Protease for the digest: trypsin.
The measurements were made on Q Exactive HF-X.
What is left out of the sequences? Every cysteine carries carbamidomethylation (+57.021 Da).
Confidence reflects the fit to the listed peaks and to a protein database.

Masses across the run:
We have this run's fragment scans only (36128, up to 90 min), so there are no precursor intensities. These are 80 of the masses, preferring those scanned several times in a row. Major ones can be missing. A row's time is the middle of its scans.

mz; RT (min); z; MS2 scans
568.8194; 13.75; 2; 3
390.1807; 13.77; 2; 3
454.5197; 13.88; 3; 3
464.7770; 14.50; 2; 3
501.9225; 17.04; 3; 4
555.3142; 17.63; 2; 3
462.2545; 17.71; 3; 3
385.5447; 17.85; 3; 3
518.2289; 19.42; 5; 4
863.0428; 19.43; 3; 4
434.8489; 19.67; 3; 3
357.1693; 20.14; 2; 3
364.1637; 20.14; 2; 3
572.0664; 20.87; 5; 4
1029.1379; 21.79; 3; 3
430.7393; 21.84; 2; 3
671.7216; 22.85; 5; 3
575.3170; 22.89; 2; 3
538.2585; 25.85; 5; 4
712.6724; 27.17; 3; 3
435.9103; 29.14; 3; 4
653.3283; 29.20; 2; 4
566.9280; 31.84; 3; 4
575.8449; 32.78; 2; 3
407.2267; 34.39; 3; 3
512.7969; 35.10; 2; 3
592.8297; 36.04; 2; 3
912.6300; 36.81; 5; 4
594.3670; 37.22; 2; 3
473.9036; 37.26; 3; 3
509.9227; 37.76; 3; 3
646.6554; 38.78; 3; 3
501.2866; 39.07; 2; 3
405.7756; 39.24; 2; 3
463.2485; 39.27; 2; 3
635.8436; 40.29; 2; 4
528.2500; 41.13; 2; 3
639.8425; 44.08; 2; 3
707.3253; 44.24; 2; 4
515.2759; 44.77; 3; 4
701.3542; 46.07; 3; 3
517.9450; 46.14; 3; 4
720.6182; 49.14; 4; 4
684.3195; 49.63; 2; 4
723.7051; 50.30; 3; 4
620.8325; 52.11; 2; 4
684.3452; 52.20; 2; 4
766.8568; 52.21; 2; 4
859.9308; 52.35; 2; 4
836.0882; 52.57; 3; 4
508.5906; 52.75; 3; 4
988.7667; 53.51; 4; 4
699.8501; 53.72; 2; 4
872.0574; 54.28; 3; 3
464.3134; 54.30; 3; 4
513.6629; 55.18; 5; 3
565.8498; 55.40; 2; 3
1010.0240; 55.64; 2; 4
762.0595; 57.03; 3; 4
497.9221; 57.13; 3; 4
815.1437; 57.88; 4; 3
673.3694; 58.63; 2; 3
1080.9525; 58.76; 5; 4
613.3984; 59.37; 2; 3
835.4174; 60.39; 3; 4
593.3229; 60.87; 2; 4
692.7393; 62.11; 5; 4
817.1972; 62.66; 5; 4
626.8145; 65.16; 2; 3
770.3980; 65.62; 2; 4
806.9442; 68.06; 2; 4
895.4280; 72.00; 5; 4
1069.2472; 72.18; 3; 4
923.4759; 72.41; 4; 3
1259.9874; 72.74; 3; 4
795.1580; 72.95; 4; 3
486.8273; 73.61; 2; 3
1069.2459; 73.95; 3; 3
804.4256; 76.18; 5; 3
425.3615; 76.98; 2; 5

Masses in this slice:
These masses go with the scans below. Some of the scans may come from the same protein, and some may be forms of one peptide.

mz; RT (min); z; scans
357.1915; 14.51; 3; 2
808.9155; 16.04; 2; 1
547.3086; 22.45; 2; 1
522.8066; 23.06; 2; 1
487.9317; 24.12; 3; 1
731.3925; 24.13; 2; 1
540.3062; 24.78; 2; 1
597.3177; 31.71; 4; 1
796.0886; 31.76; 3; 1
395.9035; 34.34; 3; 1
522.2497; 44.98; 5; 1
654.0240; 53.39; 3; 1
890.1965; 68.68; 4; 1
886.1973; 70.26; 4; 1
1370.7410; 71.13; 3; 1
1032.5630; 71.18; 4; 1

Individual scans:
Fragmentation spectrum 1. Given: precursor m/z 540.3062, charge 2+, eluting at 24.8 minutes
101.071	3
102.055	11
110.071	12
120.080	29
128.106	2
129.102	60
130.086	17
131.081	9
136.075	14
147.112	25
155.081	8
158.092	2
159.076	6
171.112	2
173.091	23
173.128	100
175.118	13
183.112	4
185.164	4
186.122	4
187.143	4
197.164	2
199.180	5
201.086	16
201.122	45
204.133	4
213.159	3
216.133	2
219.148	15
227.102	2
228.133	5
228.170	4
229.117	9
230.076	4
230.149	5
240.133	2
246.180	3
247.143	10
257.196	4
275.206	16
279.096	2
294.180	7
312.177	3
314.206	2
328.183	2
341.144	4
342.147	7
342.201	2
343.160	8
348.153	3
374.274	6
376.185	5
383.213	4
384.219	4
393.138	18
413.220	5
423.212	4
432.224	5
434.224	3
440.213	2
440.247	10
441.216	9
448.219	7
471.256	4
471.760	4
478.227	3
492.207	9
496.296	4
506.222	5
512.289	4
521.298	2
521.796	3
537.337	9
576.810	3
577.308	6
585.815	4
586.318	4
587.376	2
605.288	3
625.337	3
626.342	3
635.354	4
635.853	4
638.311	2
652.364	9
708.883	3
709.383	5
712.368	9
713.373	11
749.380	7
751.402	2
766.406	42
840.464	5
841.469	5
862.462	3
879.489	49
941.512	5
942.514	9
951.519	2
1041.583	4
What each peak is:
| m/z | ion |
|---|---|
| 147.112 | y1 +K |
| 275.206 | y2 +K |
| 374.274 | y3 +V |
| 537.337 | y4 +Y |
| 652.364 | y5 +D |
| 766.406 | y6 +N |
| 879.489 | y7 +I |
| 440.247 | y7^2+ |
| 201.122 | b2 +SL |
| 314.206 | b3 +I |
| 129.102 | y1-H2O |
| 130.086 | y1-NH3 |
| 257.196 | y2-H2O |
| 749.380 | y6-NH3 |
| 862.462 | y7-NH3 |
| 183.112 | b2-H2O |
| 173.128 | a2 |
| 228.133 | int IN |
| 228.170 | int VK |
| 230.076 | int ND |
| 279.096 | int DY |
| 343.160 | int IND |
| 393.138 | int NDY |
| 492.207 | int NDYV |
| 506.222 | int INDY |
| 136.075 | imm. Y |
Ranked matches:
1. SLINDYVKK, secure

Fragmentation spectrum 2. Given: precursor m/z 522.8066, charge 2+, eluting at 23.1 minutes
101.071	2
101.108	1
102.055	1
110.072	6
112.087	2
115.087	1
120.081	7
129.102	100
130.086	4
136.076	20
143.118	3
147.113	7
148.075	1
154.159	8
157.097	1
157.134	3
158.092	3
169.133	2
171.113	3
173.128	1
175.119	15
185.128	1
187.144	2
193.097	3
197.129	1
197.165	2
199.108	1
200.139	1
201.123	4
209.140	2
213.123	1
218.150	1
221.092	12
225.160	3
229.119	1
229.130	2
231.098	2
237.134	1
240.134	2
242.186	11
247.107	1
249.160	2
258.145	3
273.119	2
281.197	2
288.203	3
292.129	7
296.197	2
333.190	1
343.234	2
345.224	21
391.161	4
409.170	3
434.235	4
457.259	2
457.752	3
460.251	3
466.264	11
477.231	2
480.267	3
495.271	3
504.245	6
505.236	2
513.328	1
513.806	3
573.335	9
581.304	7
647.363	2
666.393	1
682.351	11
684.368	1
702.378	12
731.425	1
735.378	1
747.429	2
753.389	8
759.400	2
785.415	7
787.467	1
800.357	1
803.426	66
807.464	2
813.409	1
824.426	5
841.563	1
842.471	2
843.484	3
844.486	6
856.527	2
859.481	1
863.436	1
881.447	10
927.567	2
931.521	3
What each peak is:
| m/z | ion |
|---|---|
| 175.119 | y1 +R |
| 288.203 | y2 +L |
| 345.224 | y3 +G |
| 460.251 | y4 +D |
| 573.335 | y5 +L |
| 702.378 | y6 +E |
| 803.426 | y7 +T |
| 931.521 | y8 +K |
| 466.264 | y8^2+ |
| 242.186 | b2 +LK |
| 343.234 | b3 +T |
| 158.092 | y1-NH3 |
| 684.368 | y6-H2O |
| 785.415 | y7-H2O |
| 457.259 | y8-H2O^2+ |
| 457.752 | y8-NH3^2+ |
| 225.160 | b2-NH3 |
| 513.806 | precursor-H2O^2+ |
| 101.108 | imm. K |
| 102.055 | imm. E |
| 112.087 | imm. R-NH3 |
Ranked matches:
1. LKTELDGLR, secure
Another precursor seems to contribute: YGAATFTSAR [z=2] - b2 221.092, b3 292.129, y3 333.190, y4 434.235, y5 581.304, y6 682.351, y7 753.389, y8 824.426, y9 881.447

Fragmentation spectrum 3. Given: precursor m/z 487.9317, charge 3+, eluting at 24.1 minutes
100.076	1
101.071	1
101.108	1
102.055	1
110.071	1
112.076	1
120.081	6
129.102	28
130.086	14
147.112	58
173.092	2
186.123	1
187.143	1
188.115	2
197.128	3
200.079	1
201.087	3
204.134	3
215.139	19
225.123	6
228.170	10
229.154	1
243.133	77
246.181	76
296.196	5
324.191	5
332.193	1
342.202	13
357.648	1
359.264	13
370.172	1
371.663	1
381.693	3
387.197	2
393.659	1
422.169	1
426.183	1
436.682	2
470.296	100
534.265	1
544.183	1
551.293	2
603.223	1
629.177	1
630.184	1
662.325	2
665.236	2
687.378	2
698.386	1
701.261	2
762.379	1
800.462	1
What each peak is:
| m/z | ion |
|---|---|
| 147.112 | y1 +K |
| 204.134 | y2 +G |
| 332.193 | y3 +Q |
| 687.378 | y6 +NQL |
| 800.462 | y7 +L |
| 186.123 | b2 +KG |
| 387.197 | b4 +SN |
| 534.265 | b5 +F |
| 662.325 | b6 +Q |
| 129.102 | y1-H2O |
| 130.086 | y1-NH3 |
| 370.172 | b4-NH3 |
| 101.108 | a1 |
| 101.071 | imm. Q |
| 120.081 | imm. F |
Ranked matches:
1. KGSNFQLNQLQGK, secure

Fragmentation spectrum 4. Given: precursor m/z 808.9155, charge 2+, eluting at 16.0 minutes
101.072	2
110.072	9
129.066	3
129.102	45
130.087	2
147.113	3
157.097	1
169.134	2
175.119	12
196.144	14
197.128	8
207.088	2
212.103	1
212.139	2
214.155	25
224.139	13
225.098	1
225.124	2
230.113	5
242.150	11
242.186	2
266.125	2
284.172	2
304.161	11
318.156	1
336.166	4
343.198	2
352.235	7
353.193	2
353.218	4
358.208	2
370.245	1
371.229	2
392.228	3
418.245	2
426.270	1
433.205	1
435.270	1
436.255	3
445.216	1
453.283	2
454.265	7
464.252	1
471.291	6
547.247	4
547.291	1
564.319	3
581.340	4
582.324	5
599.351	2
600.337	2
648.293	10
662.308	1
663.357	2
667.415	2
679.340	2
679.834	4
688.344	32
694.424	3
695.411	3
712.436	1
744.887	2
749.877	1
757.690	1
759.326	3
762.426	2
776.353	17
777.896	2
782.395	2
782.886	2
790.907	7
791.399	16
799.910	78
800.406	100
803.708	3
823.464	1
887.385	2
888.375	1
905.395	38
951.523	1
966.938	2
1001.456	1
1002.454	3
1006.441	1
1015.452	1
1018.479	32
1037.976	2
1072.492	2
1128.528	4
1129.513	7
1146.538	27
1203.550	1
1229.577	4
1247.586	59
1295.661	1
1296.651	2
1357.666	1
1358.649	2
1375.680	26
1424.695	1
What each peak is:
| m/z | ion |
|---|---|
| 175.119 | y1 +R |
| 304.161 | y2 +E |
| 433.205 | y3 +E |
| 547.247 | y4 +N |
| 648.293 | y5 +T |
| 776.353 | y6 +Q |
| 905.395 | y7 +E |
| 1018.479 | y8 +I |
| 1146.538 | y9 +Q |
| 1247.586 | y10 +T |
| 1375.680 | y11 +K |
| 688.344 | y11^2+ |
| 744.887 | y12^2+ +I |
| 242.150 | b2 +QI |
| 370.245 | b3 +K |
| 471.291 | b4 +T |
| 599.351 | b5 +Q |
| 712.436 | b6 +I |
| 759.326 | y6-NH3 |
| 887.385 | y7-H2O |
| 888.375 | y7-NH3 |
| 1001.456 | y8-NH3 |
| 1128.528 | y9-H2O |
| 1129.513 | y9-NH3 |
| 1229.577 | y10-H2O |
| 1357.666 | y11-H2O |
| 1358.649 | y11-NH3 |
| 679.340 | y11-H2O^2+ |
| 679.834 | y11-NH3^2+ |
| 224.139 | b2-H2O |
| 225.124 | b2-NH3 |
| 352.235 | b3-H2O |
| 353.218 | b3-NH3 |
| 453.283 | b4-H2O |
| 454.265 | b4-NH3 |
| 581.340 | b5-H2O |
| 582.324 | b5-NH3 |
| 694.424 | b6-H2O |
| 695.411 | b6-NH3 |
| 823.464 | b7-H2O |
| 951.523 | b8-H2O |
| 1295.661 | b11-H2O |
| 1296.651 | b11-NH3 |
| 1424.695 | b12-H2O |
| 101.072 | a1 |
| 214.155 | a2 |
| 799.910 | precursor-H2O^2+ |
| 800.406 | precursor-NH3^2+ |
| 212.103 | int TQ-H2O |
| 230.113 | int TQ |
| 242.186 | int IK |
| 343.198 | int TQI |
| 358.208 | int KTQ |
Ranked matches:
1. QIKTQIEQTNEER, secure

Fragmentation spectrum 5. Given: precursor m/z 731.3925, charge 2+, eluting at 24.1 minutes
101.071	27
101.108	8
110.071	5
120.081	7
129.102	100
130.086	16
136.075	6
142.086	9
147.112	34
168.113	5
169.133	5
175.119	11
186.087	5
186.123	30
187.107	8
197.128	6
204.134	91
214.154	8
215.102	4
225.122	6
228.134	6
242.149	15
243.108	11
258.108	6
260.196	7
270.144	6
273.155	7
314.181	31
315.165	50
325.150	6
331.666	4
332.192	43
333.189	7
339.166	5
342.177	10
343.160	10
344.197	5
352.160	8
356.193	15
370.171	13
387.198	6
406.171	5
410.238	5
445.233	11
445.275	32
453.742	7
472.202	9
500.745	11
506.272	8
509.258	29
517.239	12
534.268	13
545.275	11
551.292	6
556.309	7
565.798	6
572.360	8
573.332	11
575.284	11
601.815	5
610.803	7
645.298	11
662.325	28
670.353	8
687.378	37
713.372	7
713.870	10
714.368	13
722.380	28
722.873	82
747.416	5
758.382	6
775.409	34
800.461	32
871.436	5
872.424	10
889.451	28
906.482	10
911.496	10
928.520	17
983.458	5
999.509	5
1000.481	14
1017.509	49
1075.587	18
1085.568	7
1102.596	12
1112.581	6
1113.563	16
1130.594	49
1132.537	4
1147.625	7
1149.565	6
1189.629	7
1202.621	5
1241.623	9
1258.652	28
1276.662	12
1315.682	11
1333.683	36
Same neutral mass as scan 3, at another charge and at about the same time. Shared peaks include scan 3's b4, b5, b6, y1, y2, y3, y6 and y7.
What each peak is:
| m/z | ion |
|---|---|
| 147.112 | y1 +K |
| 204.134 | y2 +G |
| 332.192 | y3 +Q |
| 445.275 | y4 +L |
| 573.332 | y5 +Q |
| 687.378 | y6 +N |
| 800.461 | y7 +L |
| 928.520 | y8 +Q |
| 1075.587 | y9 +F |
| 1189.629 | y10 +N |
| 1276.662 | y11 +S |
| 1333.683 | y12 +G |
| 186.123 | b2 +KG |
| 273.155 | b3 +S |
| 387.198 | b4 +N |
| 534.268 | b5 +F |
| 662.325 | b6 +Q |
| 331.666 | b6^2+ |
| 775.409 | b7 +L |
| 889.451 | b8 +N |
| 445.233 | b8^2+ |
| 1017.509 | b9 +Q |
| 509.258 | b9^2+ |
| 1130.594 | b10 +L |
| 565.798 | b10^2+ |
| 1258.652 | b11 +Q |
| 1315.682 | b12 +G |
| 129.102 | y1-H2O |
| 130.086 | y1-NH3 |
| 187.107 | y2-NH3 |
| 314.181 | y3-H2O |
| 315.165 | y3-NH3 |
| 556.309 | y5-NH3 |
| 670.353 | y6-NH3 |
| 911.496 | y8-NH3 |
| 168.113 | b2-H2O |
| 370.171 | b4-NH3 |
| 517.239 | b5-NH3 |
| 645.298 | b6-NH3 |
| 758.382 | b7-NH3 |
| 871.436 | b8-H2O |
| 872.424 | b8-NH3 |
| 1000.481 | b9-NH3 |
| 500.745 | b9-NH3^2+ |
| 1112.581 | b10-H2O |
| 1113.563 | b10-NH3 |
| 1241.623 | b11-NH3 |
| 101.108 | a1 |
| 506.272 | a5 |
| 747.416 | a7 |
| 1102.596 | a10 |
| 722.873 | precursor-NH3^2+ |
| 186.087 | int QG |
| 214.154 | int QL-CO |
| 228.134 | int LN |
| 242.149 | int QL |
| 243.108 | int NQ |
| 356.193 | int QLN |
| 406.171 | int GSNF |
| 101.071 | imm. Q |
| 120.081 | imm. F |
Ranked matches:
1. KGSNFQLNQLQGK, secure

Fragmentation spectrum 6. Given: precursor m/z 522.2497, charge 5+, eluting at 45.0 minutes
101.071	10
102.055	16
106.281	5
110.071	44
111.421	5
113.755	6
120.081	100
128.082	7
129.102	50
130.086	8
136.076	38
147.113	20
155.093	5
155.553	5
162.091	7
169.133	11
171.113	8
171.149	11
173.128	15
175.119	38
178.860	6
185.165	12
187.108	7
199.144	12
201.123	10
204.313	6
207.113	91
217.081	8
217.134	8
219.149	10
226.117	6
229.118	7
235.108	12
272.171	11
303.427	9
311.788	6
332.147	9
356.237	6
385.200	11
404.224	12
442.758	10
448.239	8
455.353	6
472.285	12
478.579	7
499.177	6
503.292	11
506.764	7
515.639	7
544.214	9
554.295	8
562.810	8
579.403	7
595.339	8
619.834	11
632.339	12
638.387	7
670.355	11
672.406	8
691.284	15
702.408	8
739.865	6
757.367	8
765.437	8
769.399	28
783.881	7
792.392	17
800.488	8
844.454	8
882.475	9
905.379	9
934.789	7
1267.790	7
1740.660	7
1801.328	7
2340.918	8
What each peak is:
| m/z | ion |
|---|---|
| 175.119 | y1 +R |
| 404.224 | y3 +TQ |
| 503.292 | y4 +V |
| 632.339 | y5 +E |
| 769.399 | y6 +H |
| 385.200 | y6^2+ |
| 882.475 | y7 +I |
| 562.810 | y9^2+ +NK |
| 619.834 | y10^2+ +N |
| 670.355 | y11^2+ +T |
| 792.392 | y13^2+ +DE |
| 235.108 | b2 +SF |
| 554.295 | y9-NH3^2+ |
| 783.881 | y13-NH3^2+ |
| 207.113 | a2 |
| 173.128 | int VT-CO |
| 201.123 | int VT |
| 229.118 | int EV |
| 544.214 | int DYHQ |
| 101.071 | imm. Q |
| 102.055 | imm. E |
| 110.071 | imm. H |
| 120.081 | imm. F |
| 136.076 | imm. Y |
Ranked matches:
1. SFDYHQFVDETNNKIHEVTQR, secure

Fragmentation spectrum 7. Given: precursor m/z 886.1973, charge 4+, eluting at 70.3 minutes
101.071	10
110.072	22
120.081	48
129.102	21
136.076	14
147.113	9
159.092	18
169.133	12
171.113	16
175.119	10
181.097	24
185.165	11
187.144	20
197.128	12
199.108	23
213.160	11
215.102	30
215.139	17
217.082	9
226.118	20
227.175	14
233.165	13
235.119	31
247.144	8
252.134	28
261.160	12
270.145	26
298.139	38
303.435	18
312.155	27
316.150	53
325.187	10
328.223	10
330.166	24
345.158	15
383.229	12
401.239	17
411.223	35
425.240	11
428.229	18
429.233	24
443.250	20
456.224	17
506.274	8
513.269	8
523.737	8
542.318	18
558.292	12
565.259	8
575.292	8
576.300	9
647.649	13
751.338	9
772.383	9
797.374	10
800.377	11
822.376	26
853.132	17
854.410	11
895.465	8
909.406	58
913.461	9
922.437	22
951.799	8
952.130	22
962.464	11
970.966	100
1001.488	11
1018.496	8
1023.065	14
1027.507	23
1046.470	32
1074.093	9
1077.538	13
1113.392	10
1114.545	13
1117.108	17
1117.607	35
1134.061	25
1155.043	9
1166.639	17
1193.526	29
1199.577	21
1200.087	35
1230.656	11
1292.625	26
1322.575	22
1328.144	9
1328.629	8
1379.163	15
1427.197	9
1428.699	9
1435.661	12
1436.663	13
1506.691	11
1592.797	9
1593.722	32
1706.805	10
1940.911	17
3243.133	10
What each peak is:
| m/z | ion |
|---|---|
| 175.119 | y1 +R |
| 565.259 | y5 |
| 751.338 | y6 +W |
| 822.376 | y7 +A |
| 909.406 | y8 +S |
| 1046.470 | y9 +H |
| 523.737 | y9^2+ |
| 1193.526 | y10 +F |
| 1322.575 | y11 +E |
| 1435.661 | y12 +I |
| 1506.691 | y13 +A |
| 1593.722 | y14 +S |
| 797.374 | y14^2+ |
| 1706.805 | y15 +L |
| 922.437 | y16^2+ +H |
| 1940.911 | y17 +P |
| 970.966 | y17^2+ |
| 647.649 | y17^3+ |
| 1027.507 | y18^2+ +L |
| 1134.061 | y20^2+ +NV |
| 1199.577 | y21^2+ +M |
| 1292.625 | y22^2+ +W |
| 1328.144 | y23^2+ +A |
| 1427.197 | y25^2+ +PT |
| 951.799 | y25^3+ |
| 215.102 | b2 +VD |
| 316.150 | b3 +T |
| 429.233 | b4 +I |
| 542.318 | b5 +L |
| 962.464 | y17-NH3^2+ |
| 1018.496 | y18-H2O^2+ |
| 298.139 | b3-H2O |
| 411.223 | b4-H2O |
| 401.239 | a4 |
| 171.113 | int PT-CO |
| 181.097 | int PT-H2O |
| 185.165 | int VL-CO |
| 187.144 | int TI-CO |
| 197.128 | int TI-H2O |
| 199.108 | int PT |
| 213.160 | int VL |
| 215.139 | int TI |
| 217.082 | int DT |
| 227.175 | int IL |
| 233.165 | int LF-CO |
| 235.119 | int PH |
| 252.134 | int PTA-H2O |
| 261.160 | int LF |
| 270.145 | int PTA |
| 312.155 | int DTI-H2O |
| 328.223 | int TIL |
| 330.166 | int DTI |
| 345.158 | int MNV |
| 443.250 | int DTIL |
| 456.224 | int PTAW |
| 506.274 | int PHLSA |
| 110.072 | imm. H |
| 120.081 | imm. F |
| 159.092 | imm. W |
| 952.130 | y25^3+ isotope |
| 1200.087 | y21^2+ isotope |
| 1436.663 | y12 isotope |
Ranked matches:
1. VDTILFPTAWMNVLPHLSAIEFHSAWAMGMR, secure

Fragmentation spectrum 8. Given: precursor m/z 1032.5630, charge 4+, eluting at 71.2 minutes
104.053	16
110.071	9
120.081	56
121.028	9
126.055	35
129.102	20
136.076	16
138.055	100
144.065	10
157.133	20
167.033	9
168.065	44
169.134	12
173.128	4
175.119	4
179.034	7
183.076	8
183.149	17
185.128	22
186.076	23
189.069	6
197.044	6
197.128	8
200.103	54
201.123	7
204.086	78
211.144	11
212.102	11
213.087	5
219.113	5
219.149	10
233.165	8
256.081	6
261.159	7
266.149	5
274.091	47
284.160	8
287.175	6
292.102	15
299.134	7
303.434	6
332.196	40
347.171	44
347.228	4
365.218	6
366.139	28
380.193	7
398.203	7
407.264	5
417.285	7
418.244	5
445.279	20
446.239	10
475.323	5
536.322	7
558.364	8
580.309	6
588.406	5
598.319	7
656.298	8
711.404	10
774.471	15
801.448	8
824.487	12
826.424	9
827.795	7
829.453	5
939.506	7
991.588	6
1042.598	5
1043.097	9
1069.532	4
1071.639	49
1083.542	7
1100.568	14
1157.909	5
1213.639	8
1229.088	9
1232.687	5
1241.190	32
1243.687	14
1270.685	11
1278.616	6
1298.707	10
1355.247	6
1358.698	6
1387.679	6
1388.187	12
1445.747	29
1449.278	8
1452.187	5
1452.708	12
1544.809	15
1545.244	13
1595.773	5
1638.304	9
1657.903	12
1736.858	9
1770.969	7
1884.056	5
What each peak is:
| m/z | ion |
|---|---|
| 347.228 | y3 +LSK |
| 475.323 | y4 +K |
| 588.406 | y5 +L |
| 774.471 | y7 +GE |
| 1071.639 | y10 +PTV |
| 536.322 | y10^2+ |
| 1243.687 | y12 +GD |
| 1445.747 | y14 +SD |
| 1544.809 | y15 +V |
| 1657.903 | y16 +L |
| 829.453 | y16^2+ |
| 1770.969 | y17 +I |
| 1884.056 | y18 +I |
| 1042.598 | y20^2+ +SL |
| 1241.190 | y24^2+ |
| 827.795 | y24^3+ |
| 1298.707 | y25^2+ +D |
| 1355.247 | y26^2+ +L |
| 185.128 | b2 +AI |
| 332.196 | b3 +F |
| 445.279 | b4 +I |
| 558.364 | b5 +L |
| 801.448 | b7 +NE |
| 1100.568 | b10 +ANN |
| 1270.685 | b12 +LG |
| 129.102 | y1-H2O |
| 1232.687 | y24-NH3^2+ |
| 1083.542 | b10-NH3 |
| 157.133 | a2 |
| 417.285 | a4 |
| 299.134 | int PNS |
| 398.203 | int PNSV |
| 598.319 | int PNSVSL |
| 104.053 | imm. M |
| 120.081 | imm. F |
| 1043.097 | y20^2+ isotope |
Ranked matches:
1. AIFILNEANNLGM(ox)LDPNSVSLIILVSDGDPTVGELKLSK as its M+1 isotope, secure

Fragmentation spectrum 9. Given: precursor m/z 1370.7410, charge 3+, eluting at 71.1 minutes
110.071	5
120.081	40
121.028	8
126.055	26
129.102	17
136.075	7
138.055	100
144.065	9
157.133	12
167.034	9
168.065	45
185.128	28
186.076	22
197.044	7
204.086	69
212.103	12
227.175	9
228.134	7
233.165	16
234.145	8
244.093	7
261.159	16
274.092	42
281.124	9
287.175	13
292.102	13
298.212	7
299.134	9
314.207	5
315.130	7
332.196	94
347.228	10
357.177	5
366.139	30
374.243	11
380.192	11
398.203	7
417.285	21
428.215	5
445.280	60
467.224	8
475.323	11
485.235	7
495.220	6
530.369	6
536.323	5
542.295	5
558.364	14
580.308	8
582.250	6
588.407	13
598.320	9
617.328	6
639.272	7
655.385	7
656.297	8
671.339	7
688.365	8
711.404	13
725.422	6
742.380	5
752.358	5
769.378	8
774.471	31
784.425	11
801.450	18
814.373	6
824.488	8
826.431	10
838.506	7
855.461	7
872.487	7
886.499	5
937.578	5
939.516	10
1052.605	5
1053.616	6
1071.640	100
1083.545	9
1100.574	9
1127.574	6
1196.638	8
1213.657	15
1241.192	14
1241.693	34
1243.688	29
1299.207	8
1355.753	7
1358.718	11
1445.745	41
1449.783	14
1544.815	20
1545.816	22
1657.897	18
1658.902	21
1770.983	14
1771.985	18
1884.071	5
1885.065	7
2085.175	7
What each peak is:
| m/z | ion |
|---|---|
| 234.145 | y2 +SK |
| 347.228 | y3 +L |
| 475.323 | y4 +K |
| 588.407 | y5 +L |
| 774.471 | y7 +GE |
| 1071.640 | y10 +PTV |
| 536.323 | y10^2+ |
| 1243.688 | y12 +GD |
| 1358.718 | y13 +D |
| 1445.745 | y14 +S |
| 1544.815 | y15 +V |
| 1657.897 | y16 +L |
| 1770.983 | y17 +I |
| 1884.071 | y18 +I |
| 1241.192 | y24^2+ |
| 185.128 | b2 +AI |
| 332.196 | b3 +F |
| 445.280 | b4 +I |
| 558.364 | b5 +L |
| 801.450 | b7 +NE |
| 872.487 | b8 +A |
| 1100.574 | b10 +NN |
| 1213.657 | b11 +L |
| 129.102 | y1-H2O |
| 655.385 | b6-NH3 |
| 784.425 | b7-NH3 |
| 855.461 | b8-NH3 |
| 1083.545 | b10-NH3 |
| 1196.638 | b11-NH3 |
| 157.133 | a2 |
| 417.285 | a4 |
| 530.369 | a5 |
| 212.103 | int PN |
| 227.175 | int IL |
| 228.134 | int LN |
| 233.165 | int IF-CO |
| 244.093 | int NE |
| 261.159 | int IF |
| 281.124 | int PNS-H2O |
| 299.134 | int PNS |
| 314.207 | int SLI |
| 315.130 | int NEA |
| 357.177 | int LNE |
| 374.243 | int IFI |
| 398.203 | int PNSV |
| 428.215 | int LNEA |
| 485.235 | int PNSVS |
| 598.320 | int PNSVSL |
| 120.081 | imm. F |
| 1241.693 | y24^2+ isotope |
| 1545.816 | y15 isotope |
| 1658.902 | y16 isotope |
| 1771.985 | y17 isotope |
| 1885.065 | y18 isotope |
Ranked matches:
1. AIFILNEANNLGMLDPNSVSLIILVSDGDPTVGELKLSK, secure

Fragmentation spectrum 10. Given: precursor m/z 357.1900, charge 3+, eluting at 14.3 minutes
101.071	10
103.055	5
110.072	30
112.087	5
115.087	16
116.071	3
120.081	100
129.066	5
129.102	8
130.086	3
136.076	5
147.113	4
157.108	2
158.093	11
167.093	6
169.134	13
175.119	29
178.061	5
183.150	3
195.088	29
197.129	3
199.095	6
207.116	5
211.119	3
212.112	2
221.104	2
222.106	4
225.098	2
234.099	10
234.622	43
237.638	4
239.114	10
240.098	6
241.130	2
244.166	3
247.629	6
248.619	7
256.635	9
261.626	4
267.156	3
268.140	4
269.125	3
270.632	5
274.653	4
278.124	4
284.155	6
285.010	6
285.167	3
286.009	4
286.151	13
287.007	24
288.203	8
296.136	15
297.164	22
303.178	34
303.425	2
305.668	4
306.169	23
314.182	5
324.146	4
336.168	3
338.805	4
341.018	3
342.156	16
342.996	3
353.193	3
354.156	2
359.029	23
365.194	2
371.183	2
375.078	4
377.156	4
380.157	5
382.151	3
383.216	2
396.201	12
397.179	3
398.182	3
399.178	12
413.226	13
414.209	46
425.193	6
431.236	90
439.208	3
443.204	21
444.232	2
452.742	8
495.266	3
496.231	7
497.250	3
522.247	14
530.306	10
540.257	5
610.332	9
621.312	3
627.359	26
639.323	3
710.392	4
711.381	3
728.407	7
What each peak is:
| m/z | ion |
|---|---|
| 175.119 | y1 +R |
| 303.178 | y2 +Q |
| 431.236 | y3 +Q |
| 530.306 | y4 +V |
| 627.359 | y5 +P |
| 314.182 | y5^2+ |
| 728.407 | y6 +T |
| 342.156 | b3 +FGH |
| 443.204 | b4 +T |
| 222.106 | b4^2+ |
| 540.257 | b5 +P |
| 270.632 | b5^2+ |
| 639.323 | b6 +V |
| 157.108 | y1-H2O |
| 158.093 | y1-NH3 |
| 285.167 | y2-H2O |
| 286.151 | y2-NH3 |
| 413.226 | y3-H2O |
| 414.209 | y3-NH3 |
| 610.332 | y5-NH3 |
| 305.668 | y5-NH3^2+ |
| 710.392 | y6-H2O |
| 711.381 | y6-NH3 |
| 452.742 | y8-H2O^2+ |
| 324.146 | b3-H2O |
| 425.193 | b4-H2O |
| 522.247 | b5-H2O |
| 261.626 | b5-H2O^2+ |
| 621.312 | b6-H2O |
| 167.093 | int GH-CO |
| 169.134 | int PV-CO |
| 195.088 | int GH |
| 197.129 | int PV |
| 211.119 | int HT-CO |
| 221.104 | int HT-H2O |
| 239.114 | int HT |
| 278.124 | int GHT-H2O |
| 296.136 | int GHT |
| 336.168 | int HTP |
| 101.071 | imm. Q |
| 110.072 | imm. H |
| 112.087 | imm. R-NH3 |
| 120.081 | imm. F |
Ranked matches:
1. FGHTPVQQR, secure

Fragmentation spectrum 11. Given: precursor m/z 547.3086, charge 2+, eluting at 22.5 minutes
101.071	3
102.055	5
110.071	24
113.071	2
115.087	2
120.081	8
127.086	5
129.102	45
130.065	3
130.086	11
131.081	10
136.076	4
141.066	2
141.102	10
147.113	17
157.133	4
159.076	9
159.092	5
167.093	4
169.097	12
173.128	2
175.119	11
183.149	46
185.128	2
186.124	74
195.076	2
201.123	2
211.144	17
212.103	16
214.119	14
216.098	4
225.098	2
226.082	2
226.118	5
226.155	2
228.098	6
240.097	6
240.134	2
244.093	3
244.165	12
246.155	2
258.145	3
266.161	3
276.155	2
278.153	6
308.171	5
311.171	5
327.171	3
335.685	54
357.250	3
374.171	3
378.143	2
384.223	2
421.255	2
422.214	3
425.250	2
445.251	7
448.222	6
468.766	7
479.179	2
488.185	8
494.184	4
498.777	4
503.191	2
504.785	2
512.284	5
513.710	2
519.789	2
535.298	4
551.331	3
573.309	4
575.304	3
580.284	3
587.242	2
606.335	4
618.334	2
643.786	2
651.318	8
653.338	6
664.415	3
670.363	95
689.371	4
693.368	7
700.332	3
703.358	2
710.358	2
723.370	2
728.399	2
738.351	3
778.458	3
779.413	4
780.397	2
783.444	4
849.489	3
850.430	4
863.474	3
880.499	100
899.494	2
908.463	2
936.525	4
What each peak is:
| m/z | ion |
|---|---|
| 175.119 | y1 +R |
| 246.155 | y2 +A |
| 445.251 | y4 +AQ |
| 573.309 | y5 +Q |
| 670.363 | y6 +P |
| 335.685 | y6^2+ |
| 783.444 | y7 +I |
| 880.499 | y8 +P |
| 214.119 | b2 +NV |
| 311.171 | b3 +P |
| 653.338 | y6-NH3 |
| 327.171 | y6-NH3^2+ |
| 863.474 | y8-NH3 |
| 186.124 | a2 |
| 183.149 | int PI-CO |
| 211.144 | int PI |
| 226.118 | int PQ |
| 101.071 | imm. Q |
Ranked matches:
1. NVPIPQAQAR, secure

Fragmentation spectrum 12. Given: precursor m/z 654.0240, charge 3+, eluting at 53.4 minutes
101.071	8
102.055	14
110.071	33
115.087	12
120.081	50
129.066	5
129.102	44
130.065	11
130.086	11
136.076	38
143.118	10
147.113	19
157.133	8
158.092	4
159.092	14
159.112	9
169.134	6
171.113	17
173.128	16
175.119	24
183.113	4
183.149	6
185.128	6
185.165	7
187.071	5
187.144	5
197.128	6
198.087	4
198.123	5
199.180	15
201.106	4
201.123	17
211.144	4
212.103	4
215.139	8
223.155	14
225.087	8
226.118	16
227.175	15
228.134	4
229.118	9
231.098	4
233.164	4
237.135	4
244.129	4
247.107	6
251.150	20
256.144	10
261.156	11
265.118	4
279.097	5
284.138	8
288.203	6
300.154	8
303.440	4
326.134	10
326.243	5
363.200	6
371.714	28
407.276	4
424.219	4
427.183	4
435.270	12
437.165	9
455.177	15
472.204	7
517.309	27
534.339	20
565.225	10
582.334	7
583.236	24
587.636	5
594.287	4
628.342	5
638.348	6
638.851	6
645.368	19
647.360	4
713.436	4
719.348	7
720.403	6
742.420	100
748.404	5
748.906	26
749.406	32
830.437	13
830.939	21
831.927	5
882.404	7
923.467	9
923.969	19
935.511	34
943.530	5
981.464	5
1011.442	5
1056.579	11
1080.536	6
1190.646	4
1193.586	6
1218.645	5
What each peak is:
| m/z | ion |
|---|---|
| 175.119 | y1 +R |
| 288.203 | y2 +L |
| 517.309 | y5 +GAT |
| 645.368 | y6 +Q |
| 742.420 | y7 +P |
| 371.714 | y7^2+ |
| 831.927 | y15^2+ |
| 185.128 | b2 +AL |
| 435.270 | b4 +LH |
| 534.339 | b5 +V |
| 935.511 | b9 |
| 1218.645 | b11 +PW |
| 158.092 | y1-NH3 |
| 628.342 | y6-NH3 |
| 363.200 | y7-NH3^2+ |
| 157.133 | a2 |
| 407.276 | a4 |
| 1190.646 | a11 |
| 212.103 | int GGP |
| 101.071 | imm. Q |
| 110.071 | imm. H |
| 159.092 | imm. W |
Ranked matches:
1. ALLHVWTGGPWPQGATLR, secure

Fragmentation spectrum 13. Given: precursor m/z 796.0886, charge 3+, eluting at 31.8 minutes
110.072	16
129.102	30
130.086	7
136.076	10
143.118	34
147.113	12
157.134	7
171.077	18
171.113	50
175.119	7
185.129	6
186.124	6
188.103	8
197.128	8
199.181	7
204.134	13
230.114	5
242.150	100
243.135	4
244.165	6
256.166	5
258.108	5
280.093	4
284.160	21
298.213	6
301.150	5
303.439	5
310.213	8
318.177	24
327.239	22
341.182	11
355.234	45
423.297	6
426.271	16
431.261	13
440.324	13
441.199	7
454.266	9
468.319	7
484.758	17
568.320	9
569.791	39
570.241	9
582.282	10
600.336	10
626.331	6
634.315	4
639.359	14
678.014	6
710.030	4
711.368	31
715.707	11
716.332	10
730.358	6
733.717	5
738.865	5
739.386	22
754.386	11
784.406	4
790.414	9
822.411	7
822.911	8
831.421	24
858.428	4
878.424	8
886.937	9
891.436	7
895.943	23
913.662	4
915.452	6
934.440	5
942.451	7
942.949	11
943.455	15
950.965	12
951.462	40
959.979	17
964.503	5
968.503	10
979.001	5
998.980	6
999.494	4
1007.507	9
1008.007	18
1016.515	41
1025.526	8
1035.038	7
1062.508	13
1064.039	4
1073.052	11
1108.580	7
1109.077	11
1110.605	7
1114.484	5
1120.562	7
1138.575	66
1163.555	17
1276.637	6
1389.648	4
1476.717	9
What each peak is:
| m/z | ion |
|---|---|
| 147.113 | y1 +K |
| 204.134 | y2 +G |
| 318.177 | y3 +N |
| 431.261 | y4 +L |
| 568.320 | y5 +H |
| 639.359 | y6 +A |
| 754.386 | y7 +D |
| 891.436 | y8 +H |
| 1062.508 | y10 +GN |
| 1163.555 | y11 +T |
| 582.282 | y11^2+ |
| 1276.637 | y12 +I |
| 1476.717 | y14 +AE |
| 738.865 | y14^2+ |
| 831.421 | y16^2+ +GK |
| 895.943 | y17^2+ +E |
| 959.979 | y18^2+ +Q |
| 1016.515 | y19^2+ +L |
| 1073.052 | y20^2+ +L |
| 715.707 | y20^3+ |
| 1108.580 | y21^2+ +A |
| 739.386 | y21^3+ |
| 171.113 | b2 +GL |
| 242.150 | b3 +A |
| 355.234 | b4 +L |
| 468.319 | b5 +L |
| 1110.605 | b11 |
| 1035.038 | b20^2+ |
| 129.102 | y1-H2O |
| 130.086 | y1-NH3 |
| 186.124 | y2-H2O |
| 301.150 | y3-NH3 |
| 822.411 | y16-H2O^2+ |
| 822.911 | y16-NH3^2+ |
| 886.937 | y17-H2O^2+ |
| 950.965 | y18-H2O^2+ |
| 951.462 | y18-NH3^2+ |
| 1007.507 | y19-H2O^2+ |
| 1008.007 | y19-NH3^2+ |
| 143.118 | a2 |
| 327.239 | a4 |
| 440.324 | a5 |
| 790.414 | precursor-NH3^3+ |
| 157.134 | int LA-CO |
| 185.129 | int LA |
| 230.114 | int QE-CO |
| 243.135 | int EI |
| 258.108 | int QE |
| 298.213 | int LAL |
| 426.271 | int ALLQ |
| 110.072 | imm. H |
| 1109.077 | y21^2+ isotope |
Ranked matches:
1. GLALLQEGKAEITGNHDAHLNGK, secure

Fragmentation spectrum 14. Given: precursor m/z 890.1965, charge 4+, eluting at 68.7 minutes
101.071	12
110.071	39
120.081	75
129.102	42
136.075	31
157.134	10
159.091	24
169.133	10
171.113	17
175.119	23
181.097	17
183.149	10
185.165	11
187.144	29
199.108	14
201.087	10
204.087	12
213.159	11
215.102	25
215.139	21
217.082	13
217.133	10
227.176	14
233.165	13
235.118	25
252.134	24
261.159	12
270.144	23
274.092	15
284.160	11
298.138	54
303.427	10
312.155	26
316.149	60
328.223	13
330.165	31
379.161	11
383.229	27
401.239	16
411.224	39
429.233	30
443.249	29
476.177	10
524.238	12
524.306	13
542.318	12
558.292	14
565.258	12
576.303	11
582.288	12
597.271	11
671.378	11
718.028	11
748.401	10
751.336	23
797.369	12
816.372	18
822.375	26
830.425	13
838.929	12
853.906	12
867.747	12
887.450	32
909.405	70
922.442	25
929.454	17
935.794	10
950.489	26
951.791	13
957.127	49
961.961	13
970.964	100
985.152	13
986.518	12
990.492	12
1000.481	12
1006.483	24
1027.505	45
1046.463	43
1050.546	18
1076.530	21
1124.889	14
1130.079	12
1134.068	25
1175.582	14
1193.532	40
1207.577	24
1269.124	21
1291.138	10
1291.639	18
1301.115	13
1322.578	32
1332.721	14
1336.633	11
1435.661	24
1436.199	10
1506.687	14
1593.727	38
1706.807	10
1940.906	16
Compared with scan 7, this peptide measures about 16.00 Da heavier. Recurring here: that scan's y14, y14^2+, y15, y16^2+, y17, y17^2+, y18^2+ and y20^2+. Moved by the same mass, divided by the ion's charge: scan 7's y21^2+ to 1207.577, y25^3+ to 957.127.
What each peak is:
| m/z | ion |
|---|---|
| 175.119 | y1 +R |
| 565.258 | y5 |
| 751.336 | y6 +W |
| 822.375 | y7 +A |
| 909.405 | y8 +S |
| 1046.463 | y9 +H |
| 1193.532 | y10 +F |
| 597.271 | y10^2+ |
| 1322.578 | y11 +E |
| 1435.661 | y12 +I |
| 1506.687 | y13 +A |
| 1593.727 | y14 +S |
| 797.369 | y14^2+ |
| 1706.807 | y15 +L |
| 853.906 | y15^2+ |
| 922.442 | y16^2+ +H |
| 1940.906 | y17 +P |
| 970.964 | y17^2+ |
| 1027.505 | y18^2+ +L |
| 1134.068 | y20^2+ +NV |
| 1207.577 | y21^2+ +M(ox) |
| 957.127 | y25^3+ |
| 215.102 | b2 +VD |
| 316.149 | b3 +T |
| 429.233 | b4 +I |
| 542.318 | b5 +L |
| 1291.639 | b11 |
| 961.961 | y17-H2O^2+ |
| 1175.582 | y21-CH4SO^2+ |
| 298.138 | b3-H2O |
| 411.224 | b4-H2O |
| 524.306 | b5-H2O |
| 671.378 | b6-H2O |
| 401.239 | a4 |
| 171.113 | int PT-CO |
| 181.097 | int PT-H2O |
| 185.165 | int VL-CO |
| 187.144 | int TI-CO |
| 199.108 | int PT |
| 213.159 | int VL |
| 215.139 | int TI |
| 217.082 | int DT |
| 227.176 | int IL |
| 233.165 | int LF-CO |
| 235.118 | int PH |
| 252.134 | int PTA-H2O |
| 261.159 | int LF |
| 270.144 | int PTA |
| 312.155 | int DTI-H2O |
| 328.223 | int TIL |
| 330.165 | int DTI |
| 443.249 | int DTIL |
| 110.071 | imm. H |
| 120.081 | imm. F |
| 159.091 | imm. W |
Ranked matches:
1. VDTILFPTAWM(ox)NVLPHLSAIEFHSAWAMGMR, secure

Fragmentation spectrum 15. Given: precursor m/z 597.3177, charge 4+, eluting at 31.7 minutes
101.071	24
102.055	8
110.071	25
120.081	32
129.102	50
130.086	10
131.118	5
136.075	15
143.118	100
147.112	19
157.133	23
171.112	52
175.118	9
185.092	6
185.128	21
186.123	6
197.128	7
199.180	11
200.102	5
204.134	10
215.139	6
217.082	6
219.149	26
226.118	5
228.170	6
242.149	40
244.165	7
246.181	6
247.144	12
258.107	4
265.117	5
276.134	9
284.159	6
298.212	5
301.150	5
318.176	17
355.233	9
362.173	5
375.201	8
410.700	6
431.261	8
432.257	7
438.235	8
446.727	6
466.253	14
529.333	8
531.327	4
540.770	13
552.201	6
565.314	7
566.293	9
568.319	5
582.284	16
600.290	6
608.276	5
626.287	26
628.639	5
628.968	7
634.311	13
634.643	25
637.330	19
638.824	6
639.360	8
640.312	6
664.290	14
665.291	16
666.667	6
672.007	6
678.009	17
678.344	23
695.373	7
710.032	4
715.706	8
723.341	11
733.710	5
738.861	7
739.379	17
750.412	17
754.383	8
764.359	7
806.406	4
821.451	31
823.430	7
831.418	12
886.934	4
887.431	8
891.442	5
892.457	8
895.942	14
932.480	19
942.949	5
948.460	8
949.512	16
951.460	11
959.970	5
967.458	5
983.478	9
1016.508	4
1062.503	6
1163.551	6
The same neutral mass as scan 13, in a different charge state and at about the same time. Recurring here: that scan's y11^2+, y14^2+, y16^2+, y17^2+, y18^2+, y19^2+, y20^3+ and y21^3+.
What each peak is:
| m/z | ion |
|---|---|
| 147.112 | y1 +K |
| 204.134 | y2 +G |
| 318.176 | y3 +N |
| 431.261 | y4 +L |
| 568.319 | y5 +H |
| 639.360 | y6 +A |
| 754.383 | y7 +D |
| 891.442 | y8 +H |
| 1062.503 | y10 +GN |
| 1163.551 | y11 +T |
| 582.284 | y11^2+ |
| 638.824 | y12^2+ +I |
| 738.861 | y14^2+ +AE |
| 831.418 | y16^2+ +GK |
| 895.942 | y17^2+ +E |
| 959.970 | y18^2+ +Q |
| 640.312 | y18^3+ |
| 1016.508 | y19^2+ +L |
| 678.009 | y19^3+ |
| 715.706 | y20^3+ +L |
| 739.379 | y21^3+ +A |
| 171.112 | b2 +GL |
| 242.149 | b3 +A |
| 355.233 | b4 +L |
| 129.102 | y1-H2O |
| 130.086 | y1-NH3 |
| 186.123 | y2-H2O |
| 301.150 | y3-NH3 |
| 886.934 | y17-H2O^2+ |
| 887.431 | y17-NH3^2+ |
| 951.460 | y18-NH3^2+ |
| 143.118 | a2 |
| 298.212 | int LAL |
| 101.071 | imm. Q |
| 102.055 | imm. E |
| 110.071 | imm. H |
| 678.344 | y19^3+ isotope |
Ranked matches:
1. GLALLQEGKAEITGNHDAHLNGK, secure

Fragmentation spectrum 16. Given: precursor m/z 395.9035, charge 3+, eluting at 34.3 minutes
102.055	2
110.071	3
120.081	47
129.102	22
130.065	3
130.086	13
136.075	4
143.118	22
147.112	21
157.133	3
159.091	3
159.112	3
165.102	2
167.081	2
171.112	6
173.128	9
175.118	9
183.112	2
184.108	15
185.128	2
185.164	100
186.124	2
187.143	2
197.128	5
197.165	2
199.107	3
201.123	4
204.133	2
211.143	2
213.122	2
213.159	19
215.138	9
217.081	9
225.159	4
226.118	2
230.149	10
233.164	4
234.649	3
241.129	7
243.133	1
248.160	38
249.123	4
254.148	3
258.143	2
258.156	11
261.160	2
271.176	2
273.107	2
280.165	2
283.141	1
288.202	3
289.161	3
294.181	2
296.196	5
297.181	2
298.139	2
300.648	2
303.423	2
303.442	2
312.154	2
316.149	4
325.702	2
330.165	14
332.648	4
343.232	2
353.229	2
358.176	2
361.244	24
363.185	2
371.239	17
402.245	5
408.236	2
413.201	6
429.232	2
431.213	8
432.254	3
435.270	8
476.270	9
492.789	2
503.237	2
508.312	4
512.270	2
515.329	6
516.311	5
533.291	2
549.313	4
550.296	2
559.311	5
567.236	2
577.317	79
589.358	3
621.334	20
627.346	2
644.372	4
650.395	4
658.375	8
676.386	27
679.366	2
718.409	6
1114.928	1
What each peak is:
| m/z | ion |
|---|---|
| 147.112 | y1 +K |
| 248.160 | y2 +T |
| 361.244 | y3 +L |
| 508.312 | y4 +F |
| 718.409 | y6 +E(-h2o)V |
| 408.236 | y7^2+ +P |
| 258.156 | b2 +TR |
| 371.239 | b3 +I |
| 186.124 | b3^2+ |
| 234.649 | b4^2+ +P |
| 129.102 | y1-H2O |
| 130.086 | y1-NH3 |
| 230.149 | y2-H2O |
| 343.232 | y3-H2O |
| 241.129 | b2-NH3 |
| 353.229 | b3-H2O |
| 358.176 | int E(-h2o)VF |
| 120.081 | imm. F |
Ranked matches:
1. TRIPE(-h2o)VFLTK, probable

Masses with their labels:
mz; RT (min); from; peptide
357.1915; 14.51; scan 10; FGHTPVQQR
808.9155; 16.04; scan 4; QIKTQIEQTNEER
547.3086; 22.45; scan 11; NVPIPQAQAR
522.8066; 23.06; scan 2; LKTELDGLR
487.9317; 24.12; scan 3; KGSNFQLNQLQGK
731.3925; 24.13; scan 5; KGSNFQLNQLQGK
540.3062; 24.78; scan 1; SLINDYVKK
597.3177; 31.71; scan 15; GLALLQEGKAEITGNHDAHLNGK
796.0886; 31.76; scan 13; GLALLQEGKAEITGNHDAHLNGK
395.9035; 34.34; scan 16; TRIPE(-h2o)VFLTK
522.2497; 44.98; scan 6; SFDYHQFVDETNNKIHEVTQR
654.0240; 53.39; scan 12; ALLHVWTGGPWPQGATLR
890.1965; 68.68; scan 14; VDTILFPTAWM(ox)NVLPHLSAIEFHSAWAMGMR
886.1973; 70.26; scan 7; VDTILFPTAWMNVLPHLSAIEFHSAWAMGMR
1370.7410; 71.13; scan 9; AIFILNEANNLGMLDPNSVSLIILVSDGDPTVGELKLSK
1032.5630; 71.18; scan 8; AIFILNEANNLGM(ox)LDPNSVSLIILVSDGDPTVGELKLSK as its M+1 isotope